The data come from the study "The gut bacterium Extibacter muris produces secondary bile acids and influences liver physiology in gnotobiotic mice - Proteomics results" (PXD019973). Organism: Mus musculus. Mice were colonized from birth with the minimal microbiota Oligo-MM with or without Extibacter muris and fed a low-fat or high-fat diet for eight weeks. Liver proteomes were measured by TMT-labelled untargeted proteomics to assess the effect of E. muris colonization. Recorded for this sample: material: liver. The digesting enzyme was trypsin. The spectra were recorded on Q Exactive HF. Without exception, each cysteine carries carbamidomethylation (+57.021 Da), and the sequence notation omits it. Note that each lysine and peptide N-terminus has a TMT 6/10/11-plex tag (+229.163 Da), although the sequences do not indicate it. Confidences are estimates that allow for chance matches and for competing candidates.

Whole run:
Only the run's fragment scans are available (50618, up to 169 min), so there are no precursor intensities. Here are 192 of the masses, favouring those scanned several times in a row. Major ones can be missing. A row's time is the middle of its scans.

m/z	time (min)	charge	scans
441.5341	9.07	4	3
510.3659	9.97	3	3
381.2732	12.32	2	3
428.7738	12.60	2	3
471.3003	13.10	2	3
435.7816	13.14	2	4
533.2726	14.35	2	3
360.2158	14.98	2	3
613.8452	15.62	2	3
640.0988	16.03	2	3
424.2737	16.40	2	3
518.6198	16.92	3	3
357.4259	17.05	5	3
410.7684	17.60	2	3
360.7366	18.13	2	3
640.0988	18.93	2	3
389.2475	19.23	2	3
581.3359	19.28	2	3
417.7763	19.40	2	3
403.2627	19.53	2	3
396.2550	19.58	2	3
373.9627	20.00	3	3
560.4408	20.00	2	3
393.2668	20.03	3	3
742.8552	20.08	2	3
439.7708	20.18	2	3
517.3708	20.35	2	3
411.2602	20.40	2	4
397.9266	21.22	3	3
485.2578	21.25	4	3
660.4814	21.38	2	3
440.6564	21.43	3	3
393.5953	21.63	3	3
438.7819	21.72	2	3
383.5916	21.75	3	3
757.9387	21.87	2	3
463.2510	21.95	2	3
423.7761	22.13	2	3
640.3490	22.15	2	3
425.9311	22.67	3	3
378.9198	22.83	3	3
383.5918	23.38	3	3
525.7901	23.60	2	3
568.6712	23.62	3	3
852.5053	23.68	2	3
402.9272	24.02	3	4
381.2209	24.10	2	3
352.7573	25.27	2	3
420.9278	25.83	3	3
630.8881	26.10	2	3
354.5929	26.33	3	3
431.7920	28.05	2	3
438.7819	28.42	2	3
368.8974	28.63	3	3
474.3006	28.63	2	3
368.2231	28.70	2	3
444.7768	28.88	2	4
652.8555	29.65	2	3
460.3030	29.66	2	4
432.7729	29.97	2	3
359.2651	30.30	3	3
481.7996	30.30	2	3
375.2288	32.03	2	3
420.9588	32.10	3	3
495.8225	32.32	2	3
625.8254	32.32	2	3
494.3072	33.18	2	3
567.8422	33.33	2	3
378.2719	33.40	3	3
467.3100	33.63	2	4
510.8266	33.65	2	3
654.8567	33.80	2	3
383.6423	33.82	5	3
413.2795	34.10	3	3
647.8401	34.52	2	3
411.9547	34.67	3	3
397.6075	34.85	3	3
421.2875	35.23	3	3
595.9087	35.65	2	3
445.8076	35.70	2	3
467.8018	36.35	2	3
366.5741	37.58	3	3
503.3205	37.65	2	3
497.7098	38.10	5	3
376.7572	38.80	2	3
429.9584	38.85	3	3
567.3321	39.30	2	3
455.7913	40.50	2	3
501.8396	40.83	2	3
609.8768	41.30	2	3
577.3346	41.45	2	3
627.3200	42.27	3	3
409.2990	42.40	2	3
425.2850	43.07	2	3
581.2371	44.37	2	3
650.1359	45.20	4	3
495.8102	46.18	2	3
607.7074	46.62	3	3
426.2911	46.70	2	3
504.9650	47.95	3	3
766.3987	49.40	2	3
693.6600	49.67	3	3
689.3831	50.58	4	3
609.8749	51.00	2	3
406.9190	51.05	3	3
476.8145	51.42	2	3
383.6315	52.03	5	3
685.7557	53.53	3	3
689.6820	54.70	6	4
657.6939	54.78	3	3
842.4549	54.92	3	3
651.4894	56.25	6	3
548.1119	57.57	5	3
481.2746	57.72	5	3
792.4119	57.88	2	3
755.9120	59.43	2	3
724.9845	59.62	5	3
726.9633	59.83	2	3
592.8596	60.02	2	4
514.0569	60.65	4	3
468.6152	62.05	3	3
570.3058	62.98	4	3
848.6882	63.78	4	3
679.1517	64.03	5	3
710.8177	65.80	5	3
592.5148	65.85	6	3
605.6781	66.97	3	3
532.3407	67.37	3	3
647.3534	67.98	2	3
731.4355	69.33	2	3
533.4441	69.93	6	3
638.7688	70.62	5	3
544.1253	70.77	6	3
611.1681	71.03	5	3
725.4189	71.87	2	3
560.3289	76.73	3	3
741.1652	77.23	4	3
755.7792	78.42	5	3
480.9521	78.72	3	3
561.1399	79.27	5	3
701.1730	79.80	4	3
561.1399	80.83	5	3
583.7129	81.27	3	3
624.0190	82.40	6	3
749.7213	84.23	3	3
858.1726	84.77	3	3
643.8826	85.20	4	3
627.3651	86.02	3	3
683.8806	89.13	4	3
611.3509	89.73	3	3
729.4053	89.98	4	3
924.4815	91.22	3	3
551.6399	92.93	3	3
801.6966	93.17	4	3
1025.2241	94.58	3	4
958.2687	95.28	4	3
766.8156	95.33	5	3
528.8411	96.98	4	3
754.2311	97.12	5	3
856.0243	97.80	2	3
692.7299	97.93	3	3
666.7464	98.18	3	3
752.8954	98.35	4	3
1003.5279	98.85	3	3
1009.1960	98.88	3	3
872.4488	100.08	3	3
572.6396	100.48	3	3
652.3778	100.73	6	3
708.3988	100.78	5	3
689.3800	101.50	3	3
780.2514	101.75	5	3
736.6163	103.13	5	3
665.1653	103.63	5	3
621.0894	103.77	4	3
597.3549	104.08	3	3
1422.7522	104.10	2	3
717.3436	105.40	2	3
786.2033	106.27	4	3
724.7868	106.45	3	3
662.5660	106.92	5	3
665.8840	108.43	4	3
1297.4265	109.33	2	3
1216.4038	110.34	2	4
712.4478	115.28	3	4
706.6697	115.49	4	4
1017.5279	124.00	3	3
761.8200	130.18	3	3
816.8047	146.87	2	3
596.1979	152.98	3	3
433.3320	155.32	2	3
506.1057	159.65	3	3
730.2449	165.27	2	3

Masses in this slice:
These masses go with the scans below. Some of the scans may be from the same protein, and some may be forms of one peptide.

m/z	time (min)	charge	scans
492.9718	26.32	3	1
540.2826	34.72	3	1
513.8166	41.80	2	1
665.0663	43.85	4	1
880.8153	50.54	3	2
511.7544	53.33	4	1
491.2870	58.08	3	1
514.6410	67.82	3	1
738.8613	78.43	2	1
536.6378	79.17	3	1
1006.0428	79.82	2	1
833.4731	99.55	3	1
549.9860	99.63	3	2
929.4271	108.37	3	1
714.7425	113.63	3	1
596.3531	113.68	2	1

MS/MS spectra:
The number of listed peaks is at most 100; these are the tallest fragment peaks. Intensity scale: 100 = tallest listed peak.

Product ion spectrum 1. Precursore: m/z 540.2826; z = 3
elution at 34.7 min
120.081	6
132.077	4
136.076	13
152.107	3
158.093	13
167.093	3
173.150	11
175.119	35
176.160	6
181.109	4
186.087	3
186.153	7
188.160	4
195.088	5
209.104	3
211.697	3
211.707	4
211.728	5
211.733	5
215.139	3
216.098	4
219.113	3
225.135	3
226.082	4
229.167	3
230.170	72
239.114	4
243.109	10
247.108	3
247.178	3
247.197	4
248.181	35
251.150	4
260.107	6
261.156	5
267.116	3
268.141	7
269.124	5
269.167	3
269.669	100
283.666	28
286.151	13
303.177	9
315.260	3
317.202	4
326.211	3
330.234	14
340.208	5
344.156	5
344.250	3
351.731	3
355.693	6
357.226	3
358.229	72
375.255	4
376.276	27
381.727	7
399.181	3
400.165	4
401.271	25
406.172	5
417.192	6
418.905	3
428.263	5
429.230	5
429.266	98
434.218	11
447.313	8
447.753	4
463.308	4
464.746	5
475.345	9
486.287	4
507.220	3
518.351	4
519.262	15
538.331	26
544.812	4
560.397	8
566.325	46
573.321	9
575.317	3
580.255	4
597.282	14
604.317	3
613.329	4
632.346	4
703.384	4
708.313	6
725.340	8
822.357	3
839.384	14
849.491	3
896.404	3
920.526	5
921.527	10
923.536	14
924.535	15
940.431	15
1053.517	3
Peak labels:
y1 +R	175.119
y2 +Q	303.177
y3 +M	434.218
y4 +Y	597.282
y5 +Q	725.340
y6 +N	839.384
y7 +T	940.431
y8 +L	1053.517
b1 +Q	358.229
b2 +A	429.266
b3 +H	566.325
b3²⁺	283.666
b4²⁺ +L	340.208
b6²⁺ +TN	447.753
y1-NH3	158.093
y2-NH3	286.151
y3-NH3	417.192
y4-NH3	580.255
y5-NH3	708.313
y6-NH3	822.357
b5-H2O²⁺	381.727
a1	330.234
a2	401.271
a3	538.331
int AH-CO	181.109
int AH	209.104
int LT	215.139
int TN	216.098
int NQ	243.109
int HL	251.150
int MQ	260.107
int TNQ	344.156
int NQY	406.172
int TNQY	507.220
immonium Y	136.076
whole tag	230.170
Peptide call: QAHLTNQYMQR
Assignment confidence: very high

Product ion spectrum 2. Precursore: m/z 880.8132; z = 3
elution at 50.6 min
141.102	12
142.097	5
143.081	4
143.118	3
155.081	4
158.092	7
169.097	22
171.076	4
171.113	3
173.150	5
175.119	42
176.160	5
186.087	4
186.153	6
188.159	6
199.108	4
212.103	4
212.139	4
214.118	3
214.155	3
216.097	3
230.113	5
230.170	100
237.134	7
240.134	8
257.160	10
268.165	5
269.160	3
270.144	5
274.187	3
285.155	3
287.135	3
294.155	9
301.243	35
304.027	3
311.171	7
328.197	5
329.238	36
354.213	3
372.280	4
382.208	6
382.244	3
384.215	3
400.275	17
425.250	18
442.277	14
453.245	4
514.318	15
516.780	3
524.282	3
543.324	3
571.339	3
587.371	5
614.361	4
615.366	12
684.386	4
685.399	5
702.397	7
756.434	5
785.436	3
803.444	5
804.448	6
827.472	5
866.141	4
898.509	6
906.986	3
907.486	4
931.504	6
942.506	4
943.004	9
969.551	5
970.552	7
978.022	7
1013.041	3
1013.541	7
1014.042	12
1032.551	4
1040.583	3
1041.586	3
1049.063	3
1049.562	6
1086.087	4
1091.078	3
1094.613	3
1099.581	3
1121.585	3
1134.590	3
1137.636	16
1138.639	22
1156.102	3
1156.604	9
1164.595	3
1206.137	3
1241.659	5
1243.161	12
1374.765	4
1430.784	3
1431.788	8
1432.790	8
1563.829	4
Peak labels:
y1 +R	175.119
y2 +V	274.187
y4 +PA	442.277
y5 +T	543.324
y6 +A	614.361
y7 +A	685.399
y8 +A	756.434
y9 +A	827.472
y10 +A	898.509
y11 +A	969.551
y12 +A	1040.583
y13 +P	1137.636
b1 +V	329.238
b2 +A	400.275
b3 +N	514.318
b4 +T	615.366
b5 +S	702.397
b6 +T	803.444
b7 +Q	931.504
b8 +T	1032.551
y1-NH3	158.092
y2-NH3	257.160
y3-NH3	328.197
y4-NH3	425.250
b5-H2O	684.386
b6-H2O	785.436
a1	301.243
a2	372.280
a4	587.371
int PA-CO	141.102
int AA	143.081
int AV-CO	143.118
int GP	155.081
int PA	169.097
int AV	171.113
int AN	186.087
int TP	199.108
int TQ-H2O	212.103
int AAA	214.118
int NT	216.097
int TQ	230.113
int PAA	240.134
int PAV	268.165
int ATP	270.144
int AAAA	285.155
int ANT	287.135
int PAAA	311.171
int PAAAA	382.208
int PAAAAA	453.245
whole tag	230.170
y12 13C	1041.586
Peptide call: VANTSTQTM(ox)GPR(me)PAAAAAAATPAVR
Assignment confidence: moderate
Other candidates: VANTSTQTMGP(ox)R(me)PAAAAAAATPAVR [very low]

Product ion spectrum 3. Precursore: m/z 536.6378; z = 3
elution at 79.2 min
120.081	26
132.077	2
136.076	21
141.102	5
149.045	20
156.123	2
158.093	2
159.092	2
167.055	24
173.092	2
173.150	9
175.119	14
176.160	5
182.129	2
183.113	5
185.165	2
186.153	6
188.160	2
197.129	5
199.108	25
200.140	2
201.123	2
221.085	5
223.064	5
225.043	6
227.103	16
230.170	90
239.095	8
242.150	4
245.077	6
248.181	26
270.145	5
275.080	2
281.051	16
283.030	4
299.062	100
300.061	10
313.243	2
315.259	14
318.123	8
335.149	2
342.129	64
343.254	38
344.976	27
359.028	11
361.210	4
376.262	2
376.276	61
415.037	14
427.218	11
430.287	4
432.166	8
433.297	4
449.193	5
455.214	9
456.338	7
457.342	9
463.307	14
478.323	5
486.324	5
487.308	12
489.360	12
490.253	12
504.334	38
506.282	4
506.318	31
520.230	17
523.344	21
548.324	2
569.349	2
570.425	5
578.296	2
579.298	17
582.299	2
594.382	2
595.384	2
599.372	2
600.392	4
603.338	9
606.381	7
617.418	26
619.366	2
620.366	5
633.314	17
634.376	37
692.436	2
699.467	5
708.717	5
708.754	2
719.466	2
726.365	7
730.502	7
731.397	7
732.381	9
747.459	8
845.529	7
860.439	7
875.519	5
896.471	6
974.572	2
Peak labels:
y1 +R	175.119
y2 +C	335.149
y3 +N	449.193
y4 +A	520.230
y5 +L	633.314
y6 +V	732.381
y7 +Q	860.439
b1 +I	343.254
b2 +Y	506.318
b3 +Q	634.376
b4 +L	747.459
b5 +Q	875.519
y1-NH3	158.093
y2-NH3	318.123
y3-NH3	432.166
a1	315.259
a2	478.323
a3	606.381
a4	719.466
immonium Y	136.076
whole tag	230.170
Peptide call: IYQLQVLANCR selected as M+1
Assignment confidence: very high

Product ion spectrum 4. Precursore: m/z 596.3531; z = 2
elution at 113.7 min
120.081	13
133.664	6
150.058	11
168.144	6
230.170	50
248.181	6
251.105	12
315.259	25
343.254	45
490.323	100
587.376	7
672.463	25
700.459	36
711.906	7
Peak labels:
y1 +M	150.058
y2 +T	251.105
b1 +L	343.254
b2 +F	490.323
b3 +P	587.376
b4 +L	700.459
a1	315.259
a4	672.463
immonium F	120.081
whole tag	230.170
Peptide call: LFPLIQTM
Assignment confidence: very high

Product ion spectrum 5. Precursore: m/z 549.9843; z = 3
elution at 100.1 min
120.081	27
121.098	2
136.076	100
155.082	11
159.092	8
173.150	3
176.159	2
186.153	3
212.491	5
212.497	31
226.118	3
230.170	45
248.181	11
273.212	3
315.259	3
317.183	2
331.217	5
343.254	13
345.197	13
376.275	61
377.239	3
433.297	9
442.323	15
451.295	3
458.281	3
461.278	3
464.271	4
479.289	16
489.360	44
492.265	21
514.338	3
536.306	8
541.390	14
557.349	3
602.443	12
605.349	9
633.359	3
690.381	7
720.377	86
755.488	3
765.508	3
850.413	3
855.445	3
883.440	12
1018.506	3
Peak labels:
y1 +K	376.275
y2 +I	489.360
y3 +L	602.443
y4 +Y	765.508
b1 +D	345.197
b2 +F	492.265
b3 +I	605.349
b4 +D	720.377
b5 +Y	883.440
a2	464.271
a5	855.445
immonium F	120.081
immonium Y	136.076
whole tag	230.170
Peptide call: DFIDYYLIK
Assignment confidence: very high

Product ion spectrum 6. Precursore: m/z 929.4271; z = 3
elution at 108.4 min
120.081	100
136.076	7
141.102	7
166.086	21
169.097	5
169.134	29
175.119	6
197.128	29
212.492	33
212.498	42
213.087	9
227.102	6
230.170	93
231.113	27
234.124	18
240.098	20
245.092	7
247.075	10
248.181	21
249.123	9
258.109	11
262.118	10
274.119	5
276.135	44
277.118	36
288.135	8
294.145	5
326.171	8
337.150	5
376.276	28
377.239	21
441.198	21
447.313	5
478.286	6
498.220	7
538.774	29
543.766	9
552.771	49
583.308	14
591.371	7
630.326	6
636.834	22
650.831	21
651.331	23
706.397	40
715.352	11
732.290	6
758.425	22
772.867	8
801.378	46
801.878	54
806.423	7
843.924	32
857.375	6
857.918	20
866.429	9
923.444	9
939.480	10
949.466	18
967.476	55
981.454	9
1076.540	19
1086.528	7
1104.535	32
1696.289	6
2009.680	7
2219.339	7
Peak labels:
y1 +F	166.086
y2 +Q	294.145
b1 +F	377.239
b2 +T	478.286
b3 +L	591.371
b4 +D	706.397
b5 +C	866.429
b6 +T	967.476
b7 +H	1104.535
b7²⁺	552.771
b9²⁺ +PV	650.831
b10²⁺ +E	715.352
b11²⁺ +D	772.867
b12²⁺ +G	801.378
b13²⁺ +I	857.918
b14²⁺ +M	923.444
y2-H2O	276.135
y2-NH3	277.118
b6-H2O	949.466
b7-H2O	1086.528
b7-H2O²⁺	543.766
a6	939.480
a7	1076.540
int DAA	258.109
int PVE	326.171
int PVED	441.198
int PVEDG	498.220
immonium F	120.081
whole tag	230.170
b9²⁺ 13C	651.331
b12²⁺ 13C	801.878
Peptide call: FTLDCTHPVEDGIMDAANFEQF
Assignment confidence: very high

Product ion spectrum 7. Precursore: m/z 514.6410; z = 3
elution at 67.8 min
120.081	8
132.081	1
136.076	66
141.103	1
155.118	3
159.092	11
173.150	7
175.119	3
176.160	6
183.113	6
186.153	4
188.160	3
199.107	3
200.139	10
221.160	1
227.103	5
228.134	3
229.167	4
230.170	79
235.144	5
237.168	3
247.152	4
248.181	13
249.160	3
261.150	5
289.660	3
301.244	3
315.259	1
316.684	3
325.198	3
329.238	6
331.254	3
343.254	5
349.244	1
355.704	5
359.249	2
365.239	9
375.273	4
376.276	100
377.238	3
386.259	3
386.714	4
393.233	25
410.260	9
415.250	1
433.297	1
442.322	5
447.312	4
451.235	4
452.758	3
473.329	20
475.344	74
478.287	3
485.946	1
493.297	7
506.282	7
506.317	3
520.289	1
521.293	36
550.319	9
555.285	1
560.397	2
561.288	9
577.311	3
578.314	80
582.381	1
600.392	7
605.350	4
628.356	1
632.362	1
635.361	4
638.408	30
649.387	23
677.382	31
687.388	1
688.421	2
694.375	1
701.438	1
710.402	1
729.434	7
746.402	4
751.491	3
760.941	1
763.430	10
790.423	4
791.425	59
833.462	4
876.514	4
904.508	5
Peak labels:
y1 +K	376.276
y2 +V	475.344
y3 +Y	638.408
y4 +L	751.491
b1 +Y	393.233
b2 +Q	521.293
b3 +G	578.314
b4 +V	677.382
b5 +N	791.425
b6 +L	904.508
y1-NH3	359.249
b3-NH3	561.288
a1	365.239
a2	493.297
a3	550.319
a4	649.387
a5	763.430
a6	876.514
int NL-CO	200.139
int NL	228.134
immonium Y	136.076
whole tag	230.170
Peptide call: YQGVNLYVK
Assignment confidence: very high

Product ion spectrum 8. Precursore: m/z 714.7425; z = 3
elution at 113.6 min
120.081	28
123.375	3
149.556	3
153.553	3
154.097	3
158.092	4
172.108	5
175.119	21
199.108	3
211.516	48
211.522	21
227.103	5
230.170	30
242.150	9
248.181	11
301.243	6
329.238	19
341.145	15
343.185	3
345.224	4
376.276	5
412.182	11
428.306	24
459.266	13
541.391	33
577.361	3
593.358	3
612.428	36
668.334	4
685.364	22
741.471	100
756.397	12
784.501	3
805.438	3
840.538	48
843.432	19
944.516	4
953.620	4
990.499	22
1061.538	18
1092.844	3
Peak labels:
y1 +R	175.119
y3 +AV	345.224
y4 +N	459.266
y6 +PE	685.364
y6²⁺	343.185
y7 +A	756.397
y8 +S	843.432
y9 +F	990.499
y10 +A	1061.538
b1 +V	329.238
b2 +V	428.306
b3 +L	541.391
b4 +A	612.428
b5 +E	741.471
b6 +V	840.538
b7 +I	953.620
y1-NH3	158.092
y6-NH3	668.334
a1	301.243
int PE-CO	199.108
int PE	227.103
int IQ	242.150
int PEN	341.145
int APEN	412.182
immonium F	120.081
whole tag	230.170
Peptide call: VVLAEVIQAFSAPENAVR
Assignment confidence: very high

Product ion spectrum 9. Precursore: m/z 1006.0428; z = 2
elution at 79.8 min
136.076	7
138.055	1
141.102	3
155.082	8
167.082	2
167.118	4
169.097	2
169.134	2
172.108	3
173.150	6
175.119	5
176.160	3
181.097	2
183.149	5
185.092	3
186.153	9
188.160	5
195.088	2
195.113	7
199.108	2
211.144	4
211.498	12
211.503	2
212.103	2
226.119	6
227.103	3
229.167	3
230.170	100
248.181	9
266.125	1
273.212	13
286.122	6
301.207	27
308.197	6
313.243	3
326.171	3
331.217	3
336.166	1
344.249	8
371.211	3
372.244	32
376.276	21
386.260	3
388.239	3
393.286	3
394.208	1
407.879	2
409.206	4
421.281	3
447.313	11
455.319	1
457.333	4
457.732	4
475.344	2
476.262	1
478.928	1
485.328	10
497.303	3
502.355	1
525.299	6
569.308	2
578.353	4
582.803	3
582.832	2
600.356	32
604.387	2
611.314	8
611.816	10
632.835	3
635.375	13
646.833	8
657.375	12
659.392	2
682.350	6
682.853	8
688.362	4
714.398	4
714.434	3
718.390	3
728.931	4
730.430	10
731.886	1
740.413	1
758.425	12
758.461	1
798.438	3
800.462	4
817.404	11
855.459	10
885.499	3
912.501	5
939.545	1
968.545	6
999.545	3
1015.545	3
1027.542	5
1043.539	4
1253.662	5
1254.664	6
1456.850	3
Peak labels:
y1 +K	376.276
y2 +A	447.313
y3 +M	578.353
y4 +G	635.375
y5 +Y	798.438
y6 +G	855.459
y7 +I	968.545
y10 +PGM	1253.662
b1 +A	301.207
b2 +A	372.244
b3 +L	485.328
b4 +D	600.356
b5 +G	657.375
b6 +T	758.425
b8 +PG	912.501
b9 +M	1043.539
b6-H2O	740.413
a1	273.212
a2	344.249
a3	457.333
a6	730.430
a9	1015.545
int PGM	286.122
immonium Y	136.076
whole tag	230.170
y10 13C	1254.664
Peptide call: AALDGTPGMIGYGMAK
Assignment confidence: very high

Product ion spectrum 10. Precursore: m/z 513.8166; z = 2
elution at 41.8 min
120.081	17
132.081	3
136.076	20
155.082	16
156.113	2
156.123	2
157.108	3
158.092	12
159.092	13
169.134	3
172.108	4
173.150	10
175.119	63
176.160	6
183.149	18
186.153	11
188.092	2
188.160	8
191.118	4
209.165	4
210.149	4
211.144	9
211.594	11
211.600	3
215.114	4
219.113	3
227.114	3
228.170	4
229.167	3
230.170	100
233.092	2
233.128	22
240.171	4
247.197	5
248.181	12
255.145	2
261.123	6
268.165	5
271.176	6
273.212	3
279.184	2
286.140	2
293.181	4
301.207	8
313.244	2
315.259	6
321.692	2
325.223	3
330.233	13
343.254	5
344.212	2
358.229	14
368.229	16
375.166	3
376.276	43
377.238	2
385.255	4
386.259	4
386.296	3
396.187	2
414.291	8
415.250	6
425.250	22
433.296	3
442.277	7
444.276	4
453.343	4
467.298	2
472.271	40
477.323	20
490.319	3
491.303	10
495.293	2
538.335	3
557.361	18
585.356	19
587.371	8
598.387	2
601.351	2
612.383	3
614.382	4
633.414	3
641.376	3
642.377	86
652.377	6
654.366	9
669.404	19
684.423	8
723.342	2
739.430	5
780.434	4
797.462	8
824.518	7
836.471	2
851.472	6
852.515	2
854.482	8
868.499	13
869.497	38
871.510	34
Peak labels:
y1 +R	175.119
y3 +PI	385.255
y4 +G	442.277
y6 +GL	612.383
y7 +G	669.404
b1 +Q	358.229
b2 +G	415.250
b3 +G	472.271
b4 +L	585.356
b5 +G	642.377
b6 +P	739.430
b7 +I	852.515
y1-H2O	157.108
y1-NH3	158.092
y2-NH3	271.176
y3-NH3	368.229
y4-NH3	425.250
y5-NH3	538.335
y7-NH3	652.377
a1	330.233
a3	444.276
a4	557.361
a5	614.382
a7	824.518
int LGP	268.165
whole tag	230.170
Peptide call: QGGLGPIR
Assignment confidence: very high

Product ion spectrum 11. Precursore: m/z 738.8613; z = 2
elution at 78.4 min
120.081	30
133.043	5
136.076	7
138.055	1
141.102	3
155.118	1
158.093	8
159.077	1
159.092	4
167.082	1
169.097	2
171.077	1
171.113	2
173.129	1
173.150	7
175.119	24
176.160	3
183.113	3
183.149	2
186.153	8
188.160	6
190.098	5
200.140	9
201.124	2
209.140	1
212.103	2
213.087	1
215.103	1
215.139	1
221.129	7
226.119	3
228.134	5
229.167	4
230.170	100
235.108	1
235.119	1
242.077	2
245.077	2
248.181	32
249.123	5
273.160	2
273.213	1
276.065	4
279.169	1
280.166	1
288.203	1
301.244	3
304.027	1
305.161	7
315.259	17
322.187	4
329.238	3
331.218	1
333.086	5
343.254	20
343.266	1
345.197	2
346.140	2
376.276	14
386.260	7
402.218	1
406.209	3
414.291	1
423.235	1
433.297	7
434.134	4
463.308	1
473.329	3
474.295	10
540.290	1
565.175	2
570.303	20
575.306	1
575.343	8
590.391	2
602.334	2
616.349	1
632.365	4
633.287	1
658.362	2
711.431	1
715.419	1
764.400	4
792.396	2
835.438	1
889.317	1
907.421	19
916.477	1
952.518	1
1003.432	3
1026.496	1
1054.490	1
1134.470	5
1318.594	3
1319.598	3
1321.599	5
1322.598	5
Peak labels:
y1 +R	175.119
y2 +F	322.187
y3 +T	423.235
y4 +F	570.303
y8	1003.432
y9 +M	1134.470
b1 +L	343.254
b2 +M	474.295
b3 +T	575.343
b4 +G	632.365
b5 +C	792.396
b6 +D	907.421
b7 +F	1054.490
y1-NH3	158.093
y2-NH3	305.161
y3-NH3	406.209
a1	315.259
a5	764.400
a7	1026.496
int GCD	333.086
int TGCD	434.134
immonium F	120.081
immonium C(cam)	133.043
whole tag	230.170
Peptide call: LMTGCDFTFR
Assignment confidence: low
Other candidates: IMTGCDFTFR [low]

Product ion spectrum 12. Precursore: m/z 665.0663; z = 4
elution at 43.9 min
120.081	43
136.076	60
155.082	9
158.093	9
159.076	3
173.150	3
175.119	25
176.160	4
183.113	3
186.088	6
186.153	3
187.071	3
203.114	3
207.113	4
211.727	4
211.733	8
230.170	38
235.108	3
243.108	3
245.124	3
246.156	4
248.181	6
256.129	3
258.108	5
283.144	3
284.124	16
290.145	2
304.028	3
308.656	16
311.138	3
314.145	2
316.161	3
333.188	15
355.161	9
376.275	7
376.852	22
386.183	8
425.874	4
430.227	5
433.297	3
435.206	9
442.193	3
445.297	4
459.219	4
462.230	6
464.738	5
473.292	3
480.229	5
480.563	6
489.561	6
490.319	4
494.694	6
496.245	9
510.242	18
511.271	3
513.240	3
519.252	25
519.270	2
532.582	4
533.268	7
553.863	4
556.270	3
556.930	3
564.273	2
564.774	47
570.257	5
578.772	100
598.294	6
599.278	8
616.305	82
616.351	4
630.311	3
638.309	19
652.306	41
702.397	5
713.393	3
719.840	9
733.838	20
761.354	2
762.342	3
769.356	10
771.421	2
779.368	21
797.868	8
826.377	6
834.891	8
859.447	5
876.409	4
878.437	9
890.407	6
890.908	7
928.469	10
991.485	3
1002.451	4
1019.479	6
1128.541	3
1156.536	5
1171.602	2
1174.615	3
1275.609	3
Peak labels:
y1 +R	175.119
y3 +AS	333.188
y4 +E	462.230
y5 +G	519.252
y6 +P	616.305
y6²⁺	308.656
y7 +Y	779.368
y8 +V	878.437
b5	859.447
b5²⁺	430.227
b6 +C	1019.479
b6²⁺	510.242
b7 +H	1156.536
b7²⁺	578.772
b7³⁺	386.183
b8²⁺ +F	652.306
b8³⁺	435.206
b9²⁺ +Y	733.838
b9³⁺	489.561
b10²⁺ +A	769.356
b10³⁺	513.240
b11²⁺ +G	797.868
b12²⁺ +G	826.377
b13²⁺ +Q	890.407
y1-NH3	158.093
y2-NH3	245.124
y3-NH3	316.161
y6-H2O	598.294
y6-NH3	599.278
y7-H2O	761.354
y7-NH3	762.342
b6-NH3	1002.451
b7-NH3²⁺	570.257
a6	991.485
a7	1128.541
int PG	155.082
int AS	159.076
int GQ	186.088
int GE	187.071
int YA-CO	207.113
int YA	235.108
int GGQ	243.108
int GEA	258.108
int FY-CO	283.144
int PGE	284.124
int FY	311.138
int AGGQ	314.145
int PGEA	355.161
int PGEAS	442.193
immonium F	120.081
immonium Y	136.076
whole tag	230.170
b13²⁺ 13C	890.908
Peptide call: TRENECHFYAGGQVYPGEASR
Assignment confidence: very high

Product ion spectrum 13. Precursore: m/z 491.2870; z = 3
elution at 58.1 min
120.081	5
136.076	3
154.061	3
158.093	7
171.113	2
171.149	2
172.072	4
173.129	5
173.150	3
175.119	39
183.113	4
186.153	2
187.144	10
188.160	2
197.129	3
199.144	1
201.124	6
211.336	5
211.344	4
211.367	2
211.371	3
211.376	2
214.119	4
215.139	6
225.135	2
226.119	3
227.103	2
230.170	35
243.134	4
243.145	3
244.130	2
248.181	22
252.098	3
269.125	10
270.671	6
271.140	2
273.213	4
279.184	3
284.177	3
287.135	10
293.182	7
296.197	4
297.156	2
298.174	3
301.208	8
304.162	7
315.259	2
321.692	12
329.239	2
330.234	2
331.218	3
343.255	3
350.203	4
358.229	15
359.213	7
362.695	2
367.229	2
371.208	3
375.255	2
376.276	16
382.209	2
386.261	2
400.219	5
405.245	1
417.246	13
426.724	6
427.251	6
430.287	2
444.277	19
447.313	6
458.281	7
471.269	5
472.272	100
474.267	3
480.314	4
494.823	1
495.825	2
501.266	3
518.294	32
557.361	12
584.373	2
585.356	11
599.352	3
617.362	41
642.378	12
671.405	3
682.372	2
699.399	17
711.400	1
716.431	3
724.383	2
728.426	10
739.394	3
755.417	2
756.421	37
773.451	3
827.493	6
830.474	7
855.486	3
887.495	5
Peak labels:
y1 +R	175.119
y2 +E	304.162
y3 +I	417.246
y4 +T	518.294
y5 +V	617.362
y6 +V	716.431
y7 +G	773.451
y8 +G	830.474
y9 +G	887.495
b1 +A	301.208
b2 +G	358.229
b3 +N	472.272
b4 +L	585.356
b5 +G	642.378
b6 +G	699.399
b7 +G	756.421
b8 +V	855.486
y1-NH3	158.093
y2-NH3	287.135
y3-NH3	400.219
y4-NH3	501.266
y5-H2O	599.352
y6-NH3²⁺	350.203
b6-NH3	682.372
b7-NH3	739.394
a1	273.213
a2	330.234
a3	444.277
a4	557.361
a6	671.405
a7	728.426
a8	827.493
int LG	171.113
int VV-CO	171.149
int GN	172.072
int VT-CO	173.129
int VT-H2O	183.113
int TI-CO	187.144
int TI-H2O	197.129
int VV	199.144
int VT	201.124
int GGV	214.119
int TI	215.139
int IE	243.134
int GGGV	271.140
whole tag	230.170
Peptide call: AGNLGGGVVTIER
Assignment confidence: very high

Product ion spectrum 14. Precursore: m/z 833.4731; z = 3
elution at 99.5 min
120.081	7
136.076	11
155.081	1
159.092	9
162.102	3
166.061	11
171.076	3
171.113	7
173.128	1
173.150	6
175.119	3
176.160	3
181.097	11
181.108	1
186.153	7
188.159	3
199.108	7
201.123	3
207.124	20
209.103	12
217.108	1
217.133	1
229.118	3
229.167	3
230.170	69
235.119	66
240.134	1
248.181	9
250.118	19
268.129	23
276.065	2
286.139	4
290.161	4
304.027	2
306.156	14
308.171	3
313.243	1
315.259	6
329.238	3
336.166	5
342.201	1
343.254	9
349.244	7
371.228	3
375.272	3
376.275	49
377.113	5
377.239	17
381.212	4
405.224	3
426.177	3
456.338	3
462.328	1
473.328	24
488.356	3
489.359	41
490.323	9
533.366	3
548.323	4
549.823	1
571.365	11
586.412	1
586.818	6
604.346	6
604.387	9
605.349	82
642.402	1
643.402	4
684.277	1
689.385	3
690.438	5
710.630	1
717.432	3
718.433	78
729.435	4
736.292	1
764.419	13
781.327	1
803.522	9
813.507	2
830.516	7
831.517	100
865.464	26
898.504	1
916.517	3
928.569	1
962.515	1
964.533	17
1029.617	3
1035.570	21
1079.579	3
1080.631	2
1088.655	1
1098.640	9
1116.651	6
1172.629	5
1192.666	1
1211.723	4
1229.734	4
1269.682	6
Peak labels:
y1 +K	376.275
y2 +I	489.359
y3 +D	604.387
y4 +C	764.419
y5 +T	865.464
y6 +V	964.533
y7 +A	1035.570
y8 +H	1172.629
y8²⁺	586.818
y9 +P	1269.682
b1 +F	377.239
b2 +I	490.323
b3 +D	605.349
b4 +L	718.433
b5 +L	831.517
b6 +P	928.569
b7 +T	1029.617
b8 +S	1116.651
b9 +L	1229.734
b5-H2O	813.507
b8-H2O	1098.640
b9-H2O	1211.723
a1	349.244
a2	462.328
a4	690.438
a5	803.522
a8	1088.655
int AV	171.113
int SL-CO	173.128
int PT-H2O	181.097
int HA-CO	181.108
int PT	199.108
int SL	201.123
int PH-CO	207.124
int HA	209.103
int ID	229.118
int PH	235.119
int PTS-H2O	268.129
int CD	276.065
int PTS	286.139
int PHA	306.156
int HAV	308.171
int IDL	342.201
int TCD	377.113
int PHAV	405.224
immonium F	120.081
whole tag	230.170
Peptide call: FIDLLPTSLPHAVTCDIK
Assignment confidence: very high
Likely also present: LLDASWYLPK, 2+, precursor 832.50. Ions: b2 456.338, y2 473.328, b3 571.365, y3 586.412, b4 642.402, b5 729.435

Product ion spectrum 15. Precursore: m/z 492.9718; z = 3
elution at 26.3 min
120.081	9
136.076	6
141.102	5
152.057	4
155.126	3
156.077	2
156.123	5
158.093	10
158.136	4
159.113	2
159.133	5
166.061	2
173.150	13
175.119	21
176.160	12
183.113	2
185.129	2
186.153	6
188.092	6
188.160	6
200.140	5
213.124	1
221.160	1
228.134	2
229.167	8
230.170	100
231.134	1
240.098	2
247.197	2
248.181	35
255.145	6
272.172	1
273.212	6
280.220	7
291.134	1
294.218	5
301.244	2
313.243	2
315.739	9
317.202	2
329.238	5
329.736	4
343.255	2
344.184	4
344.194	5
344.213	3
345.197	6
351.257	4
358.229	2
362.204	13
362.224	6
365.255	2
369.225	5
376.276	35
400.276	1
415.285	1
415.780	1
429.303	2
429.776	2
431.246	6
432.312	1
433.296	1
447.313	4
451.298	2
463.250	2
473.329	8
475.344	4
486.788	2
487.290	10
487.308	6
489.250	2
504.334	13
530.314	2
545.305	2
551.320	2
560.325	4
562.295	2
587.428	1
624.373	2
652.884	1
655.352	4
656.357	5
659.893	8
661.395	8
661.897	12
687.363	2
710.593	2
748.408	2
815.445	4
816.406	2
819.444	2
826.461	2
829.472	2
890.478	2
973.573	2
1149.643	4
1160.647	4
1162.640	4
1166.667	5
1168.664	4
Peak labels:
y1 +K	376.276
y2 +Q	504.334
y4 +ED	748.408
y5 +A	819.444
y6 +A	890.478
b1 +K	587.428
b1²⁺	294.218
b2²⁺ +A	329.736
b3²⁺ +A	365.255
b4²⁺ +E	429.776
b5 +D	973.573
b5²⁺	487.290
b6²⁺ +Q	551.320
y2-NH3	487.308
whole tag	230.170
Peptide call: KAAEDQK
Assignment confidence: high

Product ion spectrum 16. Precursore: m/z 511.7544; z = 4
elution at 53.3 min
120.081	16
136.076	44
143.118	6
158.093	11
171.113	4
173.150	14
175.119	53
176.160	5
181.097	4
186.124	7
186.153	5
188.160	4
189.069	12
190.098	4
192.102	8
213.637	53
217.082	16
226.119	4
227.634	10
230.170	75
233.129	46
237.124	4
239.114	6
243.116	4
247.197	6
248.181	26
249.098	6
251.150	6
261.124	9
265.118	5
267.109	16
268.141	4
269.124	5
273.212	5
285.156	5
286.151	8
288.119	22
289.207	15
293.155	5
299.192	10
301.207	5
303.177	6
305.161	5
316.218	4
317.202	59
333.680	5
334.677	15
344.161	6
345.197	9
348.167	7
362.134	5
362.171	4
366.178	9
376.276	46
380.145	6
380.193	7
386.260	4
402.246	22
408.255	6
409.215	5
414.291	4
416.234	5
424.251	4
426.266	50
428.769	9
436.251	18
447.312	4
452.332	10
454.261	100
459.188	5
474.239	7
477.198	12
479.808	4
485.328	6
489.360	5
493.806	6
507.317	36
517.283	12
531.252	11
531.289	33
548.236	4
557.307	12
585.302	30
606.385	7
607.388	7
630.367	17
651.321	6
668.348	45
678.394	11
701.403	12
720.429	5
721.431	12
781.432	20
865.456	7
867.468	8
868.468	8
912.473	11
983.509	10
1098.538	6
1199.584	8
Peak labels:
y1 +R	175.119
y2 +Q	303.177
y3 +V	402.246
y4 +E	531.289
y5 +H	668.348
y5²⁺	334.677
y6 +I	781.432
y7 +M	912.473
y8 +A	983.509
y9 +D	1098.538
y10 +T	1199.584
b1 +S	317.202
b2 +H	454.261
b2²⁺	227.634
b3 +M	585.302
b3²⁺	293.155
b7²⁺	531.252
y1-NH3	158.093
y2-NH3	286.151
y5-NH3	651.321
b2-H2O	436.251
a1	289.207
a2	426.266
a3	557.307
int TD	217.082
int PY-CO	233.129
int YT-CO	237.124
int HE-CO	239.114
int HE-H2O	249.098
int IH	251.150
int PY	261.124
int YT	265.118
int HE	267.109
int TDA	288.119
int PYT-H2O	344.161
int HEV-H2O	348.167
int YTD-H2O	362.134
int PYT	362.171
int HEV	366.178
int YTD	380.145
int IHE	380.193
int PYTD	477.198
int PYTDA	548.236
immonium Y	136.076
whole tag	230.170
Peptide call: SHMPYTDAMIHEVQR
Assignment confidence: very high

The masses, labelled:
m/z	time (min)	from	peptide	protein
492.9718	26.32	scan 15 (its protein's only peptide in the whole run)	KAAEDQK	Ubtf (rests on one peptide)
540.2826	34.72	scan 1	QAHLTNQYMQR	Pabpc1
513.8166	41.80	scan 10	QGGLGPIR	Prdx4
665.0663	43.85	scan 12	TRENECHFYAGGQVYPGEASR	Prdx4
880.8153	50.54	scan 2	VANTSTQTM(ox)GPR(me)PAAAAAAATPAVR (site uncertain)	Pabpc1
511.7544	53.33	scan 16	SHMPYTDAMIHEVQR	Cyp2c29 (or a close relative)
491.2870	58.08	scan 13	AGNLGGGVVTIER	Rpl22
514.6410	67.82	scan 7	YQGVNLYVK	Pabpc1 (or a close relative)
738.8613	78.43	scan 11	LMTGCDFTFR (I or L uncertain)	Sult1a1
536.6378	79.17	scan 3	IYQLQVLANCR selected as M+1	Shmt1
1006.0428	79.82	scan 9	AALDGTPGMIGYGMAK	Qdpr
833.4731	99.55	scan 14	FIDLLPTSLPHAVTCDIK	Cyp2c29
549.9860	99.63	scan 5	DFIDYYLIK	Cyp2c29 (or a close relative)
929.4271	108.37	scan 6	FTLDCTHPVEDGIMDAANFEQF	Rpl22
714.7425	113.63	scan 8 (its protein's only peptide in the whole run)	VVLAEVIQAFSAPENAVR	Grcc10 (rests on one peptide)
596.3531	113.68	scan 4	LFPLIQTM	a variant or close relative of Pabpc1

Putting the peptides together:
- Scans 1, 2, 4 and 7: 4 peptides of Polyadenylate-binding protein 1 (Pabpc1, P29341) or of its close relatives.
- Scans 5, 14 and 16: 3 peptides of Cytochrome P450 2C29 (Cyp2c29, Q64458). These scans cover residues 262-270 and 343-375 of its 490 residues. 2 of the peptides could also come from a close relative.
- Scans 6 and 13: 2 peptides of Large ribosomal subunit protein eL22 (Rpl22, P67984). These scans cover residues 21-42 and 53-65 of its 128 residues.
- Scans 10 and 12: 2 peptides of Peroxiredoxin-4 (Prdx4, O08807). These scans cover residues 49-69 and 169-176 of its 274 residues.